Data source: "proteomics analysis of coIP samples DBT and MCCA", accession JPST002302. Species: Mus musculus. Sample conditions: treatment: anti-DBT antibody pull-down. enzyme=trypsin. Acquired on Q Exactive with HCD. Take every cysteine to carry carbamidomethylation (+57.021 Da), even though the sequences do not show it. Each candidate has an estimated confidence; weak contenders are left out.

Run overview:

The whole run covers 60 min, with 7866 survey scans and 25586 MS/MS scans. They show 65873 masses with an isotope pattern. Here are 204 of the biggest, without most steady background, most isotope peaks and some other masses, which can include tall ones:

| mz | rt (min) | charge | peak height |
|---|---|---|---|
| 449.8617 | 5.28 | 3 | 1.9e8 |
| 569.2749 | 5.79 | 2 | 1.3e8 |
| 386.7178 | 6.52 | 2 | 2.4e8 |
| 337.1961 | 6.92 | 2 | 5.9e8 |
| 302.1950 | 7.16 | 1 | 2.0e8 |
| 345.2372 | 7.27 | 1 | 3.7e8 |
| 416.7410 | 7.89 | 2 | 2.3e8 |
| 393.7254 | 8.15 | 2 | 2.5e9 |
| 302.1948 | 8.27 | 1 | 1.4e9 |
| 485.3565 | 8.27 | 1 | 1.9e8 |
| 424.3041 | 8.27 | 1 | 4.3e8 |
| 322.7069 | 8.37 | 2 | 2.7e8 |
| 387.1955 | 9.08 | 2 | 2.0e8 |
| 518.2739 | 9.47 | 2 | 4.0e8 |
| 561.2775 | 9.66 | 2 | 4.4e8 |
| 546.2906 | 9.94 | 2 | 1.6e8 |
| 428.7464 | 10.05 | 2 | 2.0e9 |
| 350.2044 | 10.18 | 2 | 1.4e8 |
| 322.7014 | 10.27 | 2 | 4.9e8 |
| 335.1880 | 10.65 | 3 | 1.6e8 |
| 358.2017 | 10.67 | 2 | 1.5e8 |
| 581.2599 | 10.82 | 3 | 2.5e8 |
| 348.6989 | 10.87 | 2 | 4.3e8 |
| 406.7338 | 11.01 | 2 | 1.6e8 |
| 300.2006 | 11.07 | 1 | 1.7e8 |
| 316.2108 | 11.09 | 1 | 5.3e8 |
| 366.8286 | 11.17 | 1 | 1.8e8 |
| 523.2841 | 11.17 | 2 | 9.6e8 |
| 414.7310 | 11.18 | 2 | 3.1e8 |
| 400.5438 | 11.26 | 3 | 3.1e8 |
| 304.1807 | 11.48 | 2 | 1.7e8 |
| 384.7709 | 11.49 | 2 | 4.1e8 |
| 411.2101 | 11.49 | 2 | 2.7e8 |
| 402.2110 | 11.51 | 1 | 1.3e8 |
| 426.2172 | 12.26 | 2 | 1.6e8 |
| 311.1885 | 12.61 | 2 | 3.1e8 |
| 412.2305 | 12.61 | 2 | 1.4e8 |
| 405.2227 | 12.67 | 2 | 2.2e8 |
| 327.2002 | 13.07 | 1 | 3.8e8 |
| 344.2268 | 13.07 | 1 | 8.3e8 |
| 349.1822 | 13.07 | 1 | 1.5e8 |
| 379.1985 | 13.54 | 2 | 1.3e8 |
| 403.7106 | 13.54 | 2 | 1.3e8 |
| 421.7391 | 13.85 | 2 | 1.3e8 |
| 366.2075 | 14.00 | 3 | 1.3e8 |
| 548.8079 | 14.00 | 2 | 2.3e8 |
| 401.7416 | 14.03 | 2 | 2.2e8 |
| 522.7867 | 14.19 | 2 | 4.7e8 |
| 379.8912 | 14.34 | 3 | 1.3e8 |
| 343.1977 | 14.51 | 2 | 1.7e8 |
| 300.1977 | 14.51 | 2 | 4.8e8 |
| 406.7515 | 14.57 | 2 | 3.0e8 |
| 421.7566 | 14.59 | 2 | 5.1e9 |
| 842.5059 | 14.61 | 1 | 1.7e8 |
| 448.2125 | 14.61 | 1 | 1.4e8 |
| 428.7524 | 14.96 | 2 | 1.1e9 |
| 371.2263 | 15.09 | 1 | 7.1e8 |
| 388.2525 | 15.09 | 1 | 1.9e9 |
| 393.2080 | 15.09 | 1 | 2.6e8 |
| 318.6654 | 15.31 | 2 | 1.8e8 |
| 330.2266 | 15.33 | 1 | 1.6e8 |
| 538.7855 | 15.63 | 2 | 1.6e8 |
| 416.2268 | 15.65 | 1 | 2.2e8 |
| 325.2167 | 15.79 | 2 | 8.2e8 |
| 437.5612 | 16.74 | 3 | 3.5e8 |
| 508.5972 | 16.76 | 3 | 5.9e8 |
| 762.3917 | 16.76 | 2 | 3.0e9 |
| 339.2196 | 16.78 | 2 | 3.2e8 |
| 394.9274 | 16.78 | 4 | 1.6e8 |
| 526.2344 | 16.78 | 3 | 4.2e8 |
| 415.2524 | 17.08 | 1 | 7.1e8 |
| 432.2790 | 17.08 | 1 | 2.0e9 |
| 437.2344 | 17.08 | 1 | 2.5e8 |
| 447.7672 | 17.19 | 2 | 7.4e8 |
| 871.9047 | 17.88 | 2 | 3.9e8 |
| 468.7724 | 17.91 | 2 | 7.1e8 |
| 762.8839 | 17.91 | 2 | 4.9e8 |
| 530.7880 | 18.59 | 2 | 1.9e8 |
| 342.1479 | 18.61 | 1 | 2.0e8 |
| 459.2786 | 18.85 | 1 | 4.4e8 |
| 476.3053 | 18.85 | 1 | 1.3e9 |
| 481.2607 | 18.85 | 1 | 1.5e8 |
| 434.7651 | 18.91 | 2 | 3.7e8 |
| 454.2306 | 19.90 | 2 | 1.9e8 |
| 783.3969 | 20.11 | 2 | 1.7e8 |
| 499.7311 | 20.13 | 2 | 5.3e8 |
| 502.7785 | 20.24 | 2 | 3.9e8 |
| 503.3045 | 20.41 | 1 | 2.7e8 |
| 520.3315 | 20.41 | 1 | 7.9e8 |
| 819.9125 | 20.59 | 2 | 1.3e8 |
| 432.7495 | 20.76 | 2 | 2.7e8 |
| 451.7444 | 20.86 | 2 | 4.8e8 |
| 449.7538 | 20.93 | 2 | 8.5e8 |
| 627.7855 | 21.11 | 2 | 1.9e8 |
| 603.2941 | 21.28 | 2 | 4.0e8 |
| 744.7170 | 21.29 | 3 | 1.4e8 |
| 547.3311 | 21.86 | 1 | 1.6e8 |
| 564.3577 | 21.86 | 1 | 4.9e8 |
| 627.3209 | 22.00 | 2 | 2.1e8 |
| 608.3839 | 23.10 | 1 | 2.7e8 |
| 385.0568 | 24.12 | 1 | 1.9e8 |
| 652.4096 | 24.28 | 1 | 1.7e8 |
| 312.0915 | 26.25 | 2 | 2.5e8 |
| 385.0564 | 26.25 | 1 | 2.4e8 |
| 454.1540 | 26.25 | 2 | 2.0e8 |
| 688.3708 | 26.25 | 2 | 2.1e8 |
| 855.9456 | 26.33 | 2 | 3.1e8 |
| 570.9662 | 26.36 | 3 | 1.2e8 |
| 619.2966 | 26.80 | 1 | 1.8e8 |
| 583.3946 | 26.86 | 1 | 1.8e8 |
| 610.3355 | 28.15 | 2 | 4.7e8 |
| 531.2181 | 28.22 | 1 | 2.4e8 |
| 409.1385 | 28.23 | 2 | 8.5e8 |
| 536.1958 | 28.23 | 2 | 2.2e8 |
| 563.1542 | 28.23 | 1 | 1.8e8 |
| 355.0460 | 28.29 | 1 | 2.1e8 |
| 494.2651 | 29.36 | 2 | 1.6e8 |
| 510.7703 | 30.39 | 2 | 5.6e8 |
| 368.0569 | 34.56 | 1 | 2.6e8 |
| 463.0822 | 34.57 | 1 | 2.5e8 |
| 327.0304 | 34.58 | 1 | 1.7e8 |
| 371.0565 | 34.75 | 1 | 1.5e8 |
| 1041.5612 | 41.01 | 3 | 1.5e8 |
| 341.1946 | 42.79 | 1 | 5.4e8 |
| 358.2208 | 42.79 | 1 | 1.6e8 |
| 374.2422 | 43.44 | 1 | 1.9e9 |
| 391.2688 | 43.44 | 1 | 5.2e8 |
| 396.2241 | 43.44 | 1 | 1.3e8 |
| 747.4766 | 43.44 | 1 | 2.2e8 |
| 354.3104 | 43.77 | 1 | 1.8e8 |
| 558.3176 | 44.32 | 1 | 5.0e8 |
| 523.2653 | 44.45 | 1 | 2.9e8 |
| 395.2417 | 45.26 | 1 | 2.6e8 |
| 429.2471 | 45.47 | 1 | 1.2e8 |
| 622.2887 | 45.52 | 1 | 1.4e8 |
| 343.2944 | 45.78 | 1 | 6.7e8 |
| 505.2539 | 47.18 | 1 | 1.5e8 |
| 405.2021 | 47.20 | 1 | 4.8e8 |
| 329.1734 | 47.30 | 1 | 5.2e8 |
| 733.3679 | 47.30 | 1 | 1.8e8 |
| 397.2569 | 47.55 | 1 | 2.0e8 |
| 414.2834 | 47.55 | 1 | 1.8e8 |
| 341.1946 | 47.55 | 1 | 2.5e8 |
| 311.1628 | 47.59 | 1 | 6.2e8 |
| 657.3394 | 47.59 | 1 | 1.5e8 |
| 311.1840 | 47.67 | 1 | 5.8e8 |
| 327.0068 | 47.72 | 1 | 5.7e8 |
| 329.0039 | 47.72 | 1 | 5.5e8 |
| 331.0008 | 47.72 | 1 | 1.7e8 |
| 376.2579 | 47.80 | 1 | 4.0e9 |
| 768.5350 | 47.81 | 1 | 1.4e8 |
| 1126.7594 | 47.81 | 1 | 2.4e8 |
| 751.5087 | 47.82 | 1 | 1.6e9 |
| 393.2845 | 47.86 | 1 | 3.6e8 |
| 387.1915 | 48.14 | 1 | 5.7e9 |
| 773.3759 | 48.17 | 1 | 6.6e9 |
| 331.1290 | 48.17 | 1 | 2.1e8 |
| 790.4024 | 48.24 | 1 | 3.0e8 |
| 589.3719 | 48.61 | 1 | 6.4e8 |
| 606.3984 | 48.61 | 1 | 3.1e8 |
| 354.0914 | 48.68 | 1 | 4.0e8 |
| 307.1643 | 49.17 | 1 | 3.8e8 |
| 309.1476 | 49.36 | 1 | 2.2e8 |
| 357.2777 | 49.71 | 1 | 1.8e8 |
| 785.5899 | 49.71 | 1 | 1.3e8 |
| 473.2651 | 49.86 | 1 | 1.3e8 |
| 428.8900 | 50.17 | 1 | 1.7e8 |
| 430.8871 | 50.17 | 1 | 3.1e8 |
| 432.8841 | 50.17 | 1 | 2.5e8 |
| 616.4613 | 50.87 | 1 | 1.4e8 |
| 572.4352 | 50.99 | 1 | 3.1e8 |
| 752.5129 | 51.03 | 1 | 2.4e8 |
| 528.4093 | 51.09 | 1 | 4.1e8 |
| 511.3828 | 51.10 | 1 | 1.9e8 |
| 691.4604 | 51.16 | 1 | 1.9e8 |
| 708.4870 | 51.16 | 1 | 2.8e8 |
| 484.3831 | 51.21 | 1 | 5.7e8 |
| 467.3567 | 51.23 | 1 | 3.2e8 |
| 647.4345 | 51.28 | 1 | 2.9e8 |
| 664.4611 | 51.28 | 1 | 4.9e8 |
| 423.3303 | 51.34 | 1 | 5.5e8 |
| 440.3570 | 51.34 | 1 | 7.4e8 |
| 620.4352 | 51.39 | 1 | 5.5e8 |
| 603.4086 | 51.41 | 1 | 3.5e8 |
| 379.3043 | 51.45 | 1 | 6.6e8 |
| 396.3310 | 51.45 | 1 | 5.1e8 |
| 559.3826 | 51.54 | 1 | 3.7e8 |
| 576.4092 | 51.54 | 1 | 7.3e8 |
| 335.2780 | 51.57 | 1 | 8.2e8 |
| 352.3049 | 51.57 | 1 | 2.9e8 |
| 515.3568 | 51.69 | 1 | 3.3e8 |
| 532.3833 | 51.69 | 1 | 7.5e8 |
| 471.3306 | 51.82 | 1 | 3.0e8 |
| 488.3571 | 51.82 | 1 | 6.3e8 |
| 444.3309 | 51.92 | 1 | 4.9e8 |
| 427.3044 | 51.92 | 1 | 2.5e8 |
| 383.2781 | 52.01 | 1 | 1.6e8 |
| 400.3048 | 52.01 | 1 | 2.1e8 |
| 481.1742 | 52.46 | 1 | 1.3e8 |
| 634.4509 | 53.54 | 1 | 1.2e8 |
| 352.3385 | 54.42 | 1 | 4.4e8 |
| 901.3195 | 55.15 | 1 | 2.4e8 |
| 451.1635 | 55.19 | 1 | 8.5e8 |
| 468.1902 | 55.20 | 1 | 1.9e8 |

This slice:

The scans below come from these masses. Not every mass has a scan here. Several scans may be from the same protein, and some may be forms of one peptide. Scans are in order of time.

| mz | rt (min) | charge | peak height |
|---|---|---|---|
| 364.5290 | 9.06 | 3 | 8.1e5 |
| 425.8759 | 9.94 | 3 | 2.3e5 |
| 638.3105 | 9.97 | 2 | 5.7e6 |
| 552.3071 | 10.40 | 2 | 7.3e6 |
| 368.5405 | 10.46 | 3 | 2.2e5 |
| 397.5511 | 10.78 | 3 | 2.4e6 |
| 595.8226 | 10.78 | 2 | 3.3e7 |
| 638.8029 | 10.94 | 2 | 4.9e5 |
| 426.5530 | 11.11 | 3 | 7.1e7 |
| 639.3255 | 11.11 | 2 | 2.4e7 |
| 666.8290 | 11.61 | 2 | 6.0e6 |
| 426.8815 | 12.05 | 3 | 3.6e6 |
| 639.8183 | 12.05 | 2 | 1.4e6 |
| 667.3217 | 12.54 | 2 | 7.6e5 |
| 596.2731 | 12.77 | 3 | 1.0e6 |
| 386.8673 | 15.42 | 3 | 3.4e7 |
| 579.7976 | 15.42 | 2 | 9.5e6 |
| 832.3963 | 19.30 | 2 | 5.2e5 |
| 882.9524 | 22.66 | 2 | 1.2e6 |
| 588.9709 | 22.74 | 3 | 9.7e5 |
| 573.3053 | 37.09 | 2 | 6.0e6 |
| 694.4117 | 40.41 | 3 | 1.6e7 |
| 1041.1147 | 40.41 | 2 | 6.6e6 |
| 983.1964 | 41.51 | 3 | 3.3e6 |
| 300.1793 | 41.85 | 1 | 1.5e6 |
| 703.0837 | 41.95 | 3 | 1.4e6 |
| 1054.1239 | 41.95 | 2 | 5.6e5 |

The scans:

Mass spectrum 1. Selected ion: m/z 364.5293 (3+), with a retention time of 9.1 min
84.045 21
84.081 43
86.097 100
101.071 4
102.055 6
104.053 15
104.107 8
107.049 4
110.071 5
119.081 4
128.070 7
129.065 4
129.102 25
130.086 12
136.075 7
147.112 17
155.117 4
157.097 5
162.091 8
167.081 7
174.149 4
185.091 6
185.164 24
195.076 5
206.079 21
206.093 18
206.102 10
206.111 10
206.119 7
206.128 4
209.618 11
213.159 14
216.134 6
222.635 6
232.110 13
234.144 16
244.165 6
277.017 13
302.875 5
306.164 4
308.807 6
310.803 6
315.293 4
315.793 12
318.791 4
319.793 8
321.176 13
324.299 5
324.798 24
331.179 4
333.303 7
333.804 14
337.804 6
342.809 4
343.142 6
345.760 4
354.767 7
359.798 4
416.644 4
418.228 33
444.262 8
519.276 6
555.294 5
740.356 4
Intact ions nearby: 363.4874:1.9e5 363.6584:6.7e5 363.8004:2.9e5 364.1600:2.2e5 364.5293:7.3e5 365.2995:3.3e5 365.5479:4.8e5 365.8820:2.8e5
Assignment: IVMTQTPSSK [very high]
Identified fragments:
imm Q-NH3: 84.045
imm K-NH3: 84.081
imm L/I: 86.097
imm Q: 101.071
imm M: 104.053
y1-H2O: 129.102
y1-NH3: 130.086
y1: 147.112
a2: 185.164
y4^2: 209.618
b2: 213.159
y2-H2O: 216.134
y2: 234.144
y3: 321.176
y4: 418.228
y5: 519.276
b5-H2O: 555.294

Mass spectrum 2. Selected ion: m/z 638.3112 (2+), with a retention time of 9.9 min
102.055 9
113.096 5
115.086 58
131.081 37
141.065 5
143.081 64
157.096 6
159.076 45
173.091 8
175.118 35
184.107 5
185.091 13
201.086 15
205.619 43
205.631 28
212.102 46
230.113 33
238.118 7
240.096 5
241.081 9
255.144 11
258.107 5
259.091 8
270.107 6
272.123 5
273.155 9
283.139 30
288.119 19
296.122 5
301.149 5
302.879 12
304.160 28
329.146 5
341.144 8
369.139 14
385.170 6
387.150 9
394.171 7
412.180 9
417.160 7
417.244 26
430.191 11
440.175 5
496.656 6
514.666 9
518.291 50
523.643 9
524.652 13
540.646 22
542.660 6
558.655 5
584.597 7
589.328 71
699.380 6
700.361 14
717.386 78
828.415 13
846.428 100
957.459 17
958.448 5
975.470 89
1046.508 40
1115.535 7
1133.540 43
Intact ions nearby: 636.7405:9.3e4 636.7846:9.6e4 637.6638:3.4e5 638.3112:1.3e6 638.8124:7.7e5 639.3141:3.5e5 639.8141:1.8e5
Assignment: AASAEEQATIER [very high]
Identified fragments:
imm E: 102.055
a2: 115.086
int AS-CO: 131.081
int AS-H2O: 141.065
b2: 143.081
int AS: 159.076
int AT: 173.091
y1: 175.118
int AE: 201.086
b3-H2O: 212.102
b3: 230.113
int EQ-H2O: 240.096
int EE-H2O: 241.081
int EQ: 258.107
int EE: 259.091
int SAE-H2O: 270.107
a4: 273.155
b4-H2O: 283.139
int SAE: 288.119
b4: 301.149
y2: 304.160
int EQA: 329.146
int EEQ-H2O: 369.139
int EEQ: 387.150
b5-H2O: 412.180
int SAEE: 417.160
y3: 417.244
b5: 430.191
y4: 518.291
y5: 589.328
y6-H2O: 699.380
y6-NH3: 700.361
y6: 717.386
y7-H2O: 828.415
y7: 846.428
y8-H2O: 957.459
y8-NH3: 958.448
y8: 975.470
y9: 1046.508
y10-H2O: 1115.535
y10: 1133.540

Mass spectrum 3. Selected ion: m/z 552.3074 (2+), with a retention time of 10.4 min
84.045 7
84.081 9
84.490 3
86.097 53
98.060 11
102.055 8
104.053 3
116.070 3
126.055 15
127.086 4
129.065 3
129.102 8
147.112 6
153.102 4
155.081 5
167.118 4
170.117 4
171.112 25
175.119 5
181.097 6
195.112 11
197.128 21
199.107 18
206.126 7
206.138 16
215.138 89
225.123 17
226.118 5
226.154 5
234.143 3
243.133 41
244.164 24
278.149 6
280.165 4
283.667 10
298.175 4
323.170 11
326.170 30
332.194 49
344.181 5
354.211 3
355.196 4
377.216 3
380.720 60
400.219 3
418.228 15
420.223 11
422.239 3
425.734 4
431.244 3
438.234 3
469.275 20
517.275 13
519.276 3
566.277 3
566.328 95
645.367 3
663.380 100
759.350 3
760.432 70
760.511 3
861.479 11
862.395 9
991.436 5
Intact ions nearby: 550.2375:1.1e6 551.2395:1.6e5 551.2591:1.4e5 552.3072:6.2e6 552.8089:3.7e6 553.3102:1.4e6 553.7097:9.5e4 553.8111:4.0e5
Assignment: EITPPPPQPK [very high]
Identified fragments:
imm E-H2O: 84.045
imm K-NH3: 84.081
imm L/I: 86.097
a1: 102.055
y1-H2O: 129.102
y1: 147.112
int PP-CO: 167.118
int TP-CO: 171.112
int TP-H2O: 181.097
int PP: 195.112
int TP: 199.107
a2: 215.138
b2-H2O: 225.123
int PQ: 226.118
y2-H2O: 226.154
b2: 243.133
y2: 244.164
y5^2: 283.667
int PPQ: 323.170
b3-H2O: 326.170
y6^2: 332.194
b3: 344.181
y3-H2O: 354.211
y3-NH3: 355.196
y7^2: 380.720
int PPPQ: 420.223
y8-H2O^2: 422.239
y8^2: 431.244
y4: 469.275
int PPPPQ: 517.275
y5: 566.328
y6: 663.380
y7: 760.432
y8: 861.479

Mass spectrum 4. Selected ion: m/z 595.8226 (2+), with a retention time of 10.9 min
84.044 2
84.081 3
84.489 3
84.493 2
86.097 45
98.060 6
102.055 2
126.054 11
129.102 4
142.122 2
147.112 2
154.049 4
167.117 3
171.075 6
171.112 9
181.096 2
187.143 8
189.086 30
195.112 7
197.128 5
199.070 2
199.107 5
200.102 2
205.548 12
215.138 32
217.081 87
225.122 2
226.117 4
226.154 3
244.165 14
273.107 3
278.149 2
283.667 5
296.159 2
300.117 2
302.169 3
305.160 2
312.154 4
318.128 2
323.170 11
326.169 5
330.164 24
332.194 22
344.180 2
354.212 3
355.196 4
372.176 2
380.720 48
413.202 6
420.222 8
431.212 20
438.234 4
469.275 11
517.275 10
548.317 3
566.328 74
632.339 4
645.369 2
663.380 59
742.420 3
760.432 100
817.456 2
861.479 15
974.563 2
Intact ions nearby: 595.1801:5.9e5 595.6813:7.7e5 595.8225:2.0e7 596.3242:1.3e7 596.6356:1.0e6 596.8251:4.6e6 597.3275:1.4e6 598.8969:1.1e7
Relative to scan 3, this peptide measures about 87.03 Da heavier. Shared peaks include that scan's y4, y5, y5^2, y6, y6^2, y7, y7^2 and y8. Moved by the same mass: that scan's b2 to 330.164 (b3 here), b3 to 431.212 (b4 here).
Assignment: SEITPPPPQPK [very high]
Identified fragments:
imm E-H2O: 84.044
imm K-NH3: 84.081
imm L/I: 86.097
imm E: 102.055
y1-H2O: 129.102
y1: 147.112
int PP-CO: 167.117
int TP-CO: 171.112
int TP-H2O: 181.096
int IT-CO: 187.143
a2: 189.086
int PP: 195.112
int IT-H2O: 197.128
b2-H2O: 199.070
int TP: 199.107
int IT: 215.138
b2: 217.081
int PQ: 226.117
y2-H2O: 226.154
y2: 244.165
int TPP-H2O: 278.149
y5^2: 283.667
int TPP: 296.159
a3: 302.169
b3-H2O: 312.154
int PPQ: 323.170
int EIT-H2O: 326.169
b3: 330.164
y6^2: 332.194
int EIT: 344.180
y3-H2O: 354.212
y3-NH3: 355.196
y7^2: 380.720
b4-H2O: 413.202
int PPPQ: 420.222
b4: 431.212
y4: 469.275
int PPPPQ: 517.275
y5: 566.328
y6: 663.380
y7: 760.432
y8: 861.479
y9: 974.563

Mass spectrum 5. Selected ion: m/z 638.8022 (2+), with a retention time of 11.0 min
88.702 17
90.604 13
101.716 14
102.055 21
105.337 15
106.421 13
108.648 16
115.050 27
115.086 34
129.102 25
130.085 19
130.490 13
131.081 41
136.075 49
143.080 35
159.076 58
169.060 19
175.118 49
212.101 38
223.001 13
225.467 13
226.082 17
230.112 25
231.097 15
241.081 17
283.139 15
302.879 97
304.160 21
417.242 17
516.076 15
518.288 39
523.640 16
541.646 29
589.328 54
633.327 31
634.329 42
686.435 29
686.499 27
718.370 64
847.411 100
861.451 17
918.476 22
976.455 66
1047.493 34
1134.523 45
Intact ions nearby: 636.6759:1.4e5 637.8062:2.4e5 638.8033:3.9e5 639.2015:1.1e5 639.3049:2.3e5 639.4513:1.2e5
Compared with scan 2, this peptide measures about 0.98 Da heavier. The peaks in common include that scan's b2, b3, y1, y2, y3, y4 and y5. Moved by the same mass: scan 2's y6 to 718.370, y7 to 847.411, y8 to 976.455, y9 to 1047.493, y10 to 1134.523.
Assignment: AASAEEQ(deam)ATIER [very high]
Identified fragments:
imm E: 102.055
a2: 115.086
int AS-CO: 131.081
b2: 143.080
int AS: 159.076
y1: 175.118
b3-H2O: 212.101
b3: 230.112
b4-H2O: 283.139
y2: 304.160
y3: 417.242
y4: 518.288
y5: 589.328
y6: 718.370
y7: 847.411
y8: 976.455
y9: 1047.493
y10: 1134.523

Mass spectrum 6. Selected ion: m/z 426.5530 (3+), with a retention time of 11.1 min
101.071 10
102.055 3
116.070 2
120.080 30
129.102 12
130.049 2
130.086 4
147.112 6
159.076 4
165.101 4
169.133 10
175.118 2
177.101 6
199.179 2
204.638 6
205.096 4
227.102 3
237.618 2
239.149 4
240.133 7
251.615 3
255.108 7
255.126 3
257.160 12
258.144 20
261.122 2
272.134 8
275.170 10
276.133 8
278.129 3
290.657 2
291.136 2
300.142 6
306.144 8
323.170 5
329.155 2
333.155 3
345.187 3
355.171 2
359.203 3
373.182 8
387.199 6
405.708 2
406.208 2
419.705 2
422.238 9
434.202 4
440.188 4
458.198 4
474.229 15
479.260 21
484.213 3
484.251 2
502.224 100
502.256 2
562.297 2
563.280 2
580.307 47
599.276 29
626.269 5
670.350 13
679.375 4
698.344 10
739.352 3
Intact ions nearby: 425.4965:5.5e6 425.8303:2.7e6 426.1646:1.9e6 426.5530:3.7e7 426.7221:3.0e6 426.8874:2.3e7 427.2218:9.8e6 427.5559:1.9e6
Assignment: DRTEPVTGFQK [very high]
Identified fragments:
imm Q: 101.071
imm E: 102.055
imm F: 120.080
y1-H2O: 129.102
y1-NH3: 130.086
y1: 147.112
int TG: 159.076
int GF-CO: 177.101
int GF: 205.096
int EP: 227.102
y4^2: 240.133
b4^2: 251.615
b2-NH3: 255.108
y2-H2O: 257.160
y2-NH3: 258.144
b2: 272.134
y2: 275.170
int FQ: 276.133
y5^2: 290.657
b5-H2O^2: 291.136
b5^2: 300.142
int TGF: 306.144
int GFQ: 333.155
a3: 345.187
b3-H2O: 355.171
b3: 373.182
int RTE: 387.199
b8-H2O^2: 419.705
y3: 422.238
int TGFQ: 434.202
a4: 474.229
y4: 479.260
b4-H2O: 484.213
int RTEP: 484.251
b4: 502.224
y5-H2O: 562.297
y5-NH3: 563.280
y5: 580.307
b5: 599.276
a6: 670.350
y6: 679.375
b6: 698.344

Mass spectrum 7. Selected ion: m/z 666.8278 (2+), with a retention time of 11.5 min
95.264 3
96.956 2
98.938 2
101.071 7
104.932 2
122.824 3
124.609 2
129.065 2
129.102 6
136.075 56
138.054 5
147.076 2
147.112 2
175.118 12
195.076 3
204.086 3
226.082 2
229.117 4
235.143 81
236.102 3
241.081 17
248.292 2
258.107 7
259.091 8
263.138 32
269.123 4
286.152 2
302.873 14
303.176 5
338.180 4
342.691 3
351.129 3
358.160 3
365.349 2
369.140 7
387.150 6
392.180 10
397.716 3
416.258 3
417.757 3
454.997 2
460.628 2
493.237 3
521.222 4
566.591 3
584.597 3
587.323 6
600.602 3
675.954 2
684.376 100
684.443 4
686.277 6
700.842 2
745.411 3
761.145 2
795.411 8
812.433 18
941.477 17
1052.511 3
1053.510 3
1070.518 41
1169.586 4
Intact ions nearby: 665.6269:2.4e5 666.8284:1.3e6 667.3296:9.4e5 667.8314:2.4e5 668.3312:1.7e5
Assignment: YVEEQPGNLQR [very high]
Identified fragments:
imm Q: 101.071
imm Y: 136.075
y1: 175.118
int VE: 229.117
a2: 235.143
int EE-H2O: 241.081
int EQ: 258.107
int EE: 259.091
b2: 263.138
int PGN: 269.123
y2-NH3: 286.152
y2: 303.176
y6^2: 342.691
int VEE: 358.160
int EEQ-H2O: 369.140
int EEQ: 387.150
b3: 392.180
y3: 416.258
b4: 521.222
y5: 587.323
y6: 684.376
y7-NH3: 795.411
y7: 812.433
y8: 941.477
y9-H2O: 1052.511
y9-H2O M+1: 1053.510
y9: 1070.518
y10: 1169.586

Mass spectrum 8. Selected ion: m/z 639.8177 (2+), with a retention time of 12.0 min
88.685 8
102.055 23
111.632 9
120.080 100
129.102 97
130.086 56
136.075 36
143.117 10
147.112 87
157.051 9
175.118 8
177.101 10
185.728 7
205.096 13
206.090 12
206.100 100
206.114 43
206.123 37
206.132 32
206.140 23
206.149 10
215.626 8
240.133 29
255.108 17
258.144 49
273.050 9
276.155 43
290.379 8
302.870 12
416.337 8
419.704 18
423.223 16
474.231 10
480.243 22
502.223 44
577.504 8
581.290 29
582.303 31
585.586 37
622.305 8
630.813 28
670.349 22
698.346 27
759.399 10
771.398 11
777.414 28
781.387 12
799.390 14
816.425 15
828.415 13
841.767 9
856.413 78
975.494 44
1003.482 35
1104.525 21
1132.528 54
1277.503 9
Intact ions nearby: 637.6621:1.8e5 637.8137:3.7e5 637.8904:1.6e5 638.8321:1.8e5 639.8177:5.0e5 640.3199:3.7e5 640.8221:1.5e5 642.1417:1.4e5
Relative to scan 6, the neutral mass is about 0.98 Da heavier. Shared peaks include scan 6's b4, b6 and y1. Shifted by that mass: scan 6's y2 to 276.155, y3 to 423.223, y4 to 480.243, y5 to 581.290.
Assignment: DRTEPVTGFQ(deam)K [very high]
Identified fragments:
imm E: 102.055
imm F: 120.080
y1-H2O: 129.102
y1-NH3: 130.086
y1: 147.112
int GF-CO: 177.101
int GF: 205.096
b2-NH3: 255.108
y2-H2O: 258.144
y2: 276.155
b8-H2O^2: 419.704
y3: 423.223
a4: 474.231
y4: 480.243
b4: 502.223
y5: 581.290
y10^2: 582.303
p-H2O^2: 630.813
a6: 670.349
b6: 698.346
y7-H2O: 759.399
a7: 771.398
y7: 777.414
b7-H2O: 781.387
b7: 799.390
a8: 828.415
b8: 856.413
b9: 1003.482
a10: 1104.525
b10: 1132.528

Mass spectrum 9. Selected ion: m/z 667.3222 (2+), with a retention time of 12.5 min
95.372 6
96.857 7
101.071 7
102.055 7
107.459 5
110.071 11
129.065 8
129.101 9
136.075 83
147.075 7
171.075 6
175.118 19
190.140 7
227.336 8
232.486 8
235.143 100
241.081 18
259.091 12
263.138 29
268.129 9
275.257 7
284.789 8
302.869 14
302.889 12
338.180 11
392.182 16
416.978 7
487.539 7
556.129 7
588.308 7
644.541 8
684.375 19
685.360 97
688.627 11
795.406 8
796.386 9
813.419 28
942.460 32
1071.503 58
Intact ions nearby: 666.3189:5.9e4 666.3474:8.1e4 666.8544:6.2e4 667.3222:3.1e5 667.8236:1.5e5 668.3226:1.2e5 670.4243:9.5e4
Relative to scan 7, this peptide measures about 0.99 Da heavier. The peaks in common include that scan's b2, b3 and y1. Shifted by that mass: that scan's y5 to 588.308, y6 to 685.360, y7 to 813.419, y8 to 942.460, y9 to 1071.503.
Assignment: YVEEQPGNLQ(deam)R [low]; alternatively YVEEQPGN(deam)LQR [very low]
Identified fragments for the first candidate:
imm Q: 101.071
imm E: 102.055
imm Y: 136.075
y1: 175.118
a2: 235.143
int EE-H2O: 241.081
int EE: 259.091
b2: 263.138
b3: 392.182
y5: 588.308
y6: 685.360
y7-NH3: 796.386
y7: 813.419
y8: 942.460
y9: 1071.503

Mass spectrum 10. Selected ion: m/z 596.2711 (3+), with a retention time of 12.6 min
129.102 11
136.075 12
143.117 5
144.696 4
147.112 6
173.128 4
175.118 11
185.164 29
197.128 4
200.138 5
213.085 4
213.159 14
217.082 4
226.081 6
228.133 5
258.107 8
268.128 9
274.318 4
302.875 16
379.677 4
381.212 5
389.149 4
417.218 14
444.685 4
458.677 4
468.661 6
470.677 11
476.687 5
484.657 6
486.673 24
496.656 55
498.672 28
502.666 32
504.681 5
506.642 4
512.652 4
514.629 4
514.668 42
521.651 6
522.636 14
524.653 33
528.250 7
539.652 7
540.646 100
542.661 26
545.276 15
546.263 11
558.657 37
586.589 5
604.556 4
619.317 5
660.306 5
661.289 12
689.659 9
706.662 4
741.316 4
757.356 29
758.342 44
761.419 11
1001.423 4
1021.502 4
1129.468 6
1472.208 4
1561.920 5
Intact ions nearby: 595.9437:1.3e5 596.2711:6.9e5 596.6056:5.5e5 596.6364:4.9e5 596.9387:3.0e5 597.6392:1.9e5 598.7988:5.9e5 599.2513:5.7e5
Assignment: LVAGEMGQNEPDQ(deam)GGQR [moderate]
Identified fragments:
y1: 175.118
a2: 185.164
b2: 213.159
y7^2: 379.677
y4: 417.218
y5: 546.263
y6: 661.289
y7-NH3: 741.316
y7: 758.342
y9: 1001.423
y10: 1129.468

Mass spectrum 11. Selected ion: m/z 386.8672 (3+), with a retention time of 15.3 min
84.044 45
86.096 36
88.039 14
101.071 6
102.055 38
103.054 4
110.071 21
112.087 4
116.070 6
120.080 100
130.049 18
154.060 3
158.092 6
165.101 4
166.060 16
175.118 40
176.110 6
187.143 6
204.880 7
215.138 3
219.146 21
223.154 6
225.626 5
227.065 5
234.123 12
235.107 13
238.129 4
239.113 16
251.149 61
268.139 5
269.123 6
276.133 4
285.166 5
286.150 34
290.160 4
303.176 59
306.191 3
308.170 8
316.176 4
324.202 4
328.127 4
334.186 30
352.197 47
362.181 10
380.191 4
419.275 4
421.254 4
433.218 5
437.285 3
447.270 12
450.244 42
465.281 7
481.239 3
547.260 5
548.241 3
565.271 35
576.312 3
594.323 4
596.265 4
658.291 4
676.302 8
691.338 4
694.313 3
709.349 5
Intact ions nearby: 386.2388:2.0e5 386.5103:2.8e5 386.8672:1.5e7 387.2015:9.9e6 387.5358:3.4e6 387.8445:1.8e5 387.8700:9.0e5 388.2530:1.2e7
Assignment: IHTLEDFQR [very high]
Identified fragments:
imm E-H2O: 84.044
imm L/I: 86.096
imm D: 88.039
imm Q: 101.071
imm E: 102.055
imm H: 110.071
imm R-NH3: 112.087
imm F: 120.080
y1-NH3: 158.092
y1: 175.118
int TL-CO: 187.143
int TL: 215.138
a2: 223.154
y3^2: 225.626
int HT: 239.113
b2: 251.149
int FQ: 276.133
y2-H2O: 285.166
y2-NH3: 286.150
y2: 303.176
a3: 324.202
b3-H2O: 334.186
b3: 352.197
y3-NH3: 433.218
a4: 437.285
b4-H2O: 447.270
y3: 450.244
b4: 465.281
int HTLE: 481.239
y4-H2O: 547.260
y4-NH3: 548.241
y4: 565.271
b5-H2O: 576.312
b5: 594.323
y5-H2O: 676.302
b6-H2O: 691.338
y5: 694.313
b6: 709.349

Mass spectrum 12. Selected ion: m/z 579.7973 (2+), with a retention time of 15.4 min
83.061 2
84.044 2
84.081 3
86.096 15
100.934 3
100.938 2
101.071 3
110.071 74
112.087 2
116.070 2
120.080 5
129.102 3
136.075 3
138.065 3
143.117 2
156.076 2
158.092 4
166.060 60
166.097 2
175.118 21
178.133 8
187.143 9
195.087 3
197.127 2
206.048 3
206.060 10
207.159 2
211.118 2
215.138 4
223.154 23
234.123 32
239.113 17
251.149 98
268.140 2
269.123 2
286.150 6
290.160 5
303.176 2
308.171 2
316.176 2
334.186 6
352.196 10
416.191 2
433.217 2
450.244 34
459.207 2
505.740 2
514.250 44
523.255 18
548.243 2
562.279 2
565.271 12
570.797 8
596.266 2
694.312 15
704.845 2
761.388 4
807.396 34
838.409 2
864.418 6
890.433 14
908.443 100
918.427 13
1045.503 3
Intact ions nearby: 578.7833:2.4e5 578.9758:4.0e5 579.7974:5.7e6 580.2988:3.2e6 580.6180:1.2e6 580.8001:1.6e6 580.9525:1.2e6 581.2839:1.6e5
The same neutral mass as scan 11, in a different charge state and at about the same time. Shared peaks include scan 11's b2, b3, y1, y2, y3, y4 and y5.
Assignment: IHTLEDFQR [very high]
Identified fragments:
imm E-H2O: 84.044
imm L/I: 86.096
imm Q: 101.071
imm H: 110.071
imm R-NH3: 112.087
imm F: 120.080
y1-NH3: 158.092
y1: 175.118
int TL-CO: 187.143
int TL-H2O: 197.127
int HT-CO: 211.118
int TL: 215.138
a2: 223.154
int HT: 239.113
b2: 251.149
y2-NH3: 286.150
y2: 303.176
b3-H2O: 334.186
b3: 352.196
y3-NH3: 433.217
y3: 450.244
int TLED: 459.207
y8-H2O^2: 514.250
y8^2: 523.255
y4-NH3: 548.243
y4: 565.271
p-H2O^2: 570.797
y5: 694.312
y6: 807.396
b7-H2O: 838.409
y7-H2O: 890.433
y7: 908.443
y8: 1045.503

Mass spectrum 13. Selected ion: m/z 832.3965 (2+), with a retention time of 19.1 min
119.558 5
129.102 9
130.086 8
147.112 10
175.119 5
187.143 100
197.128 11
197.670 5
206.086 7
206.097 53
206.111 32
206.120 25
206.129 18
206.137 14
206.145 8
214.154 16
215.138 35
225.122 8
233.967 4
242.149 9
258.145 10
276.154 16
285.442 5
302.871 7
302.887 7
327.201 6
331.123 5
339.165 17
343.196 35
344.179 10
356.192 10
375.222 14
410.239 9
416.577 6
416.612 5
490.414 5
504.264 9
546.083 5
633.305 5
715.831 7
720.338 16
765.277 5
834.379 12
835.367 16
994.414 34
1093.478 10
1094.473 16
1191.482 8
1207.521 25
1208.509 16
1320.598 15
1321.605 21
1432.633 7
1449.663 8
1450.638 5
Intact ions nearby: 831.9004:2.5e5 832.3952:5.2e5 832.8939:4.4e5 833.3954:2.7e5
Assignment: TIQLN(deam)VCNSEEVEK [moderate]; alternatively TIQ(deam)LNVCNSEEVEK [very low]
Identified fragments for the first candidate:
y1-H2O: 129.102
y1-NH3: 130.086
y1: 147.112
a2: 187.143
b2-H2O: 197.128
int IQ-CO: 214.154
b2: 215.138
int IQ: 242.149
y2-H2O: 258.145
y2: 276.154
int NSE: 331.123
b3: 343.196
y3: 375.222
y4: 504.264
y5: 633.305
y6: 720.338
y7: 834.379
y8: 994.414
y9: 1093.478
y10-NH3: 1191.482
y10: 1208.509
y12-NH3: 1432.633

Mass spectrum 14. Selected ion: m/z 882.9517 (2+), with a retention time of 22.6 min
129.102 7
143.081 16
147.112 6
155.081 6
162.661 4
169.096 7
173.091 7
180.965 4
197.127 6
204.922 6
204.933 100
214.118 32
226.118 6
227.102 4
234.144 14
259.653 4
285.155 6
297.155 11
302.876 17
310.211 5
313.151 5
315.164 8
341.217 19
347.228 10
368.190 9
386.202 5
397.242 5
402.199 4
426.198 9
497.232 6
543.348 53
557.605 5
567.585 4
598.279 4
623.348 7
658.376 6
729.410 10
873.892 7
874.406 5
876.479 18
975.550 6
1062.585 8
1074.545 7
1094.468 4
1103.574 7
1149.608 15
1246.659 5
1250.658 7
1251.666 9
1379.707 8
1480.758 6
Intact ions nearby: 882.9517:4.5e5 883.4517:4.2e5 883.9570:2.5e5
Assignment: AAAATETSSVFADPVISK [very high]
Identified fragments:
y1-H2O: 129.102
b2: 143.081
y1: 147.112
int AT-H2O: 155.081
int AT: 173.091
int PV: 197.127
b3: 214.118
y2: 234.144
b4: 285.155
int PVI: 310.211
int AAAT: 315.164
y3: 347.228
b5-H2O: 368.190
b5: 386.202
int PVIS: 397.242
b6-H2O: 497.232
y5: 543.348
b7-H2O: 598.279
y6: 658.376
y7: 729.410
y8: 876.479
y9: 975.550
y10: 1062.585
y11: 1149.608
y12: 1250.658
y12 M+1: 1251.666
y13: 1379.707
y14: 1480.758

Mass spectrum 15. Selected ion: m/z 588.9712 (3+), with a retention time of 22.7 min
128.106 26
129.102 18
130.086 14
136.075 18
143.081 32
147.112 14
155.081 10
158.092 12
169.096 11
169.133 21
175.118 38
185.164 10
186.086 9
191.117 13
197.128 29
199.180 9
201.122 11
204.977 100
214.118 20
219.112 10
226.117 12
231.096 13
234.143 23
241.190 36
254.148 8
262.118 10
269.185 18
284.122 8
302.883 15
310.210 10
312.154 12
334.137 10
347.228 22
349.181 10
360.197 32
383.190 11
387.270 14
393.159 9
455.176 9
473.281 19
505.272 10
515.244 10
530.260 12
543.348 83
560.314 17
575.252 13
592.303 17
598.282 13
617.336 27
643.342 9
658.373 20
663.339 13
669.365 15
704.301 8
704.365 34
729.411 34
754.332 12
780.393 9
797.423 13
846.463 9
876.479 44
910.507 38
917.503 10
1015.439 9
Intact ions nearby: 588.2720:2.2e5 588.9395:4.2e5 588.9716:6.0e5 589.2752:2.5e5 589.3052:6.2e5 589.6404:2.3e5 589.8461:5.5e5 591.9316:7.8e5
The same neutral mass as scan 14, at another charge and at about the same time. Recurring here: scan 14's b3, y1, y2, y3, y5, y6, y7 and y8.
Assignment: AAAATETSSVFADPVISK [very high]
Identified fragments:
y1-H2O: 129.102
y1-NH3: 130.086
b2: 143.081
y1: 147.112
b3: 214.118
y2: 234.143
int ADP: 284.122
int PVI: 310.210
int DPV: 312.154
int FAD: 334.137
y3: 347.228
int ADPV: 383.190
b6: 515.244
y5: 543.348
b7-H2O: 598.282
y6: 658.373
y7: 729.411
y8: 876.479

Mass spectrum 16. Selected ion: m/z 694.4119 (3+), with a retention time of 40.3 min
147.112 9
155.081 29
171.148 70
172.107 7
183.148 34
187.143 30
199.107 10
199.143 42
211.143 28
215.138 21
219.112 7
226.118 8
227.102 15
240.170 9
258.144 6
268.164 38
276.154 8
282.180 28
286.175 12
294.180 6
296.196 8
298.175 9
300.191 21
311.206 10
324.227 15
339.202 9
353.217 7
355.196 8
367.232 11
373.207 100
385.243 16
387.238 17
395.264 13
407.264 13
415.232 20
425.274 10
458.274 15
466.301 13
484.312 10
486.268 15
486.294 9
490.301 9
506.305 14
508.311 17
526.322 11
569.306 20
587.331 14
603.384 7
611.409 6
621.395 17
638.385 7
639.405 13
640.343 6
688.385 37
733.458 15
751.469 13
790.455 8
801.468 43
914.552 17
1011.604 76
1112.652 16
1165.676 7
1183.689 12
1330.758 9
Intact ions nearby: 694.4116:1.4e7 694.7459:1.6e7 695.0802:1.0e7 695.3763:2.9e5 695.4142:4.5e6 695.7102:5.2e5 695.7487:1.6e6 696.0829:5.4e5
Assignment: VVTIAPGLFATPLLTTLPEK [very high]
Identified fragments:
y1: 147.112
int PG: 155.081
a2: 171.148
int PL-CO: 183.148
int TI-CO: 187.143
int TP: 199.107
b2: 199.143
int PL: 211.143
int TI: 215.138
int FA: 219.112
int APG: 226.118
int PE: 227.102
y2-H2O: 258.144
int PGL: 268.164
y2: 276.154
b3-H2O: 282.180
int TIA: 286.175
b3: 300.191
int PLL: 324.227
int IAPG: 339.202
y3-H2O: 355.196
y3: 373.207
int VTIA: 385.243
b4-H2O: 395.264
int PGLF: 415.232
int TPLL: 425.274
b5-H2O: 466.301
b5: 484.312
int PGLFA: 486.268
y4: 486.294
y9^2: 506.305
int PLLTT: 526.322
b7: 638.385
int PLLTTL: 639.405
y6: 688.385
b8-H2O: 733.458
b8: 751.469
y15-H2O^2: 790.455
y7: 801.468
y8: 914.552
y9: 1011.604
y10: 1112.652
y11-H2O: 1165.676
y11: 1183.689
y12: 1330.758

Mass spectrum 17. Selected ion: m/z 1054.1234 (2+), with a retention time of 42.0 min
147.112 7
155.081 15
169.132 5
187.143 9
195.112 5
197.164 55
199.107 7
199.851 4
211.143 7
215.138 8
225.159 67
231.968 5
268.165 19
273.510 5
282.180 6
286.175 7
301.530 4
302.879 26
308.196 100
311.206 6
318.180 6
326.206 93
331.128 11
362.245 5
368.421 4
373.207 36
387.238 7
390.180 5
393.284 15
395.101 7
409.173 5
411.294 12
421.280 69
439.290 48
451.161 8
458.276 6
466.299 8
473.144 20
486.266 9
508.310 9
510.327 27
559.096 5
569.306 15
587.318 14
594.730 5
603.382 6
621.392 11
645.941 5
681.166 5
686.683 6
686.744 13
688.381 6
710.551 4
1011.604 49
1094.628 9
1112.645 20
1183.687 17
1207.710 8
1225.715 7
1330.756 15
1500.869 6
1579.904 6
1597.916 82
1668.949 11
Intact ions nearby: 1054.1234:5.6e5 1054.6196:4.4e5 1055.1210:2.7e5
Relative to scan 16, this peptide measures about 26.02 Da heavier. Shared peaks include that scan's y1, y3, y6, y9, y10, y11 and y12. Moved by the same mass: that scan's b2 to 225.159, b3 to 326.206, b5 to 510.327.
Assignment: (+26)-VVTIAPGLFATPLLTTLPEK [high]
Identified fragments:
y1: 147.112
int PG: 155.081
int TI-CO: 187.143
a2: 197.164
int TP: 199.107
int PL: 211.143
int TI: 215.138
b2: 225.159
int PGL: 268.165
int IAP: 282.180
int TIA: 286.175
b3-H2O: 308.196
int GLF: 318.180
b3: 326.206
y3: 373.207
a4: 411.294
b4-H2O: 421.280
b4: 439.290
int PGLFA: 486.266
b5: 510.327
int PGLFAT: 587.318
y6: 688.381
y9: 1011.604
y10: 1112.645
y11: 1183.687
y12: 1330.756
y14: 1500.869
y15-H2O: 1579.904
y15: 1597.916
y16: 1668.949

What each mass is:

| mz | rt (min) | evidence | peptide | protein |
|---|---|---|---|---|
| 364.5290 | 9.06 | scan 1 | IVMTQTPSSK | - |
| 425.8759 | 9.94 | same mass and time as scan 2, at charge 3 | AASAEEQATIER | Mrps7 |
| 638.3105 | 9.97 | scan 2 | AASAEEQATIER | Mrps7 |
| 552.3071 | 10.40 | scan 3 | EITPPPPQPK | Dbt |
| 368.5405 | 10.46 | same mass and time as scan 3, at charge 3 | EITPPPPQPK | Dbt |
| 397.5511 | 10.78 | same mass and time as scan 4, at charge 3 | SEITPPPPQPK | Dbt |
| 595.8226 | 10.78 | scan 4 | SEITPPPPQPK | Dbt |
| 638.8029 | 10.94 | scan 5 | AASAEEQ(deam)ATIER | Mrps7 |
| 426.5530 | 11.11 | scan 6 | DRTEPVTGFQK | Dbt |
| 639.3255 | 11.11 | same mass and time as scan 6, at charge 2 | DRTEPVTGFQK | Dbt |
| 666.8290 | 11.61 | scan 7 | YVEEQPGNLQR | Apool |
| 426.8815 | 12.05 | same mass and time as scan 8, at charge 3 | DRTEPVTGFQ(deam)K | Dbt |
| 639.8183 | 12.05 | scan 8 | DRTEPVTGFQ(deam)K | Dbt |
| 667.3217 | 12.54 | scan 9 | YVEEQPGNLQ(deam)R (site uncertain) | Apool |
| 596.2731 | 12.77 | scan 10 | LVAGEMGQNEPDQ(deam)GGQR (uncertain) | Hsd17b10, if the peptide is right |
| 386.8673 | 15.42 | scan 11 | IHTLEDFQR | Hsd17b10 |
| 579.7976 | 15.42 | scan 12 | IHTLEDFQR | Hsd17b10 |
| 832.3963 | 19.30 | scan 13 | TIQLN(deam)VCNSEEVEK (site uncertain) | Bdh1 |
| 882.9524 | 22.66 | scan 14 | AAAATETSSVFADPVISK | Mrps7 |
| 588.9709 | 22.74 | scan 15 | AAAATETSSVFADPVISK | Mrps7 |
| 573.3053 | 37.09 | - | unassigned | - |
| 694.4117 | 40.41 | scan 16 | VVTIAPGLFATPLLTTLPEK | Hsd17b10 |
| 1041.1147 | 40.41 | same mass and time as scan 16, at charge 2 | VVTIAPGLFATPLLTTLPEK | Hsd17b10 |
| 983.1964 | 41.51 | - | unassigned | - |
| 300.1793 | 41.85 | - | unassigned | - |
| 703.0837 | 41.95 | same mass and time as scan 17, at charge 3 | (+26)-VVTIAPGLFATPLLTTLPEK | Hsd17b10 |
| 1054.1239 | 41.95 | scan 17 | (+26)-VVTIAPGLFATPLLTTLPEK | Hsd17b10 |

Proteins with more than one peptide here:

- Scans 2, 5, 14 and 15: 2 peptides of Small ribosomal subunit protein uS7m (Mrps7, Q80X85). These scans cover residues 76-93 and 128-139 of its 242 residues.
- Scans 3, 4, 6 and 8: 3 peptides of Lipoamide acyltransferase component of branched-chain alpha-keto acid dehydrogenase complex, mitochondrial (Dbt, P53395). These scans cover residues 223-233 and 251-261 of its 482 residues.
- Scans 11, 12, 16 and 17: 2 peptides of 3-hydroxyacyl-CoA dehydrogenase type-2 (Hsd17b10, O08756). These scans cover residues 108-116 and 193-212 of its 261 residues. Scan 10 may belong here too.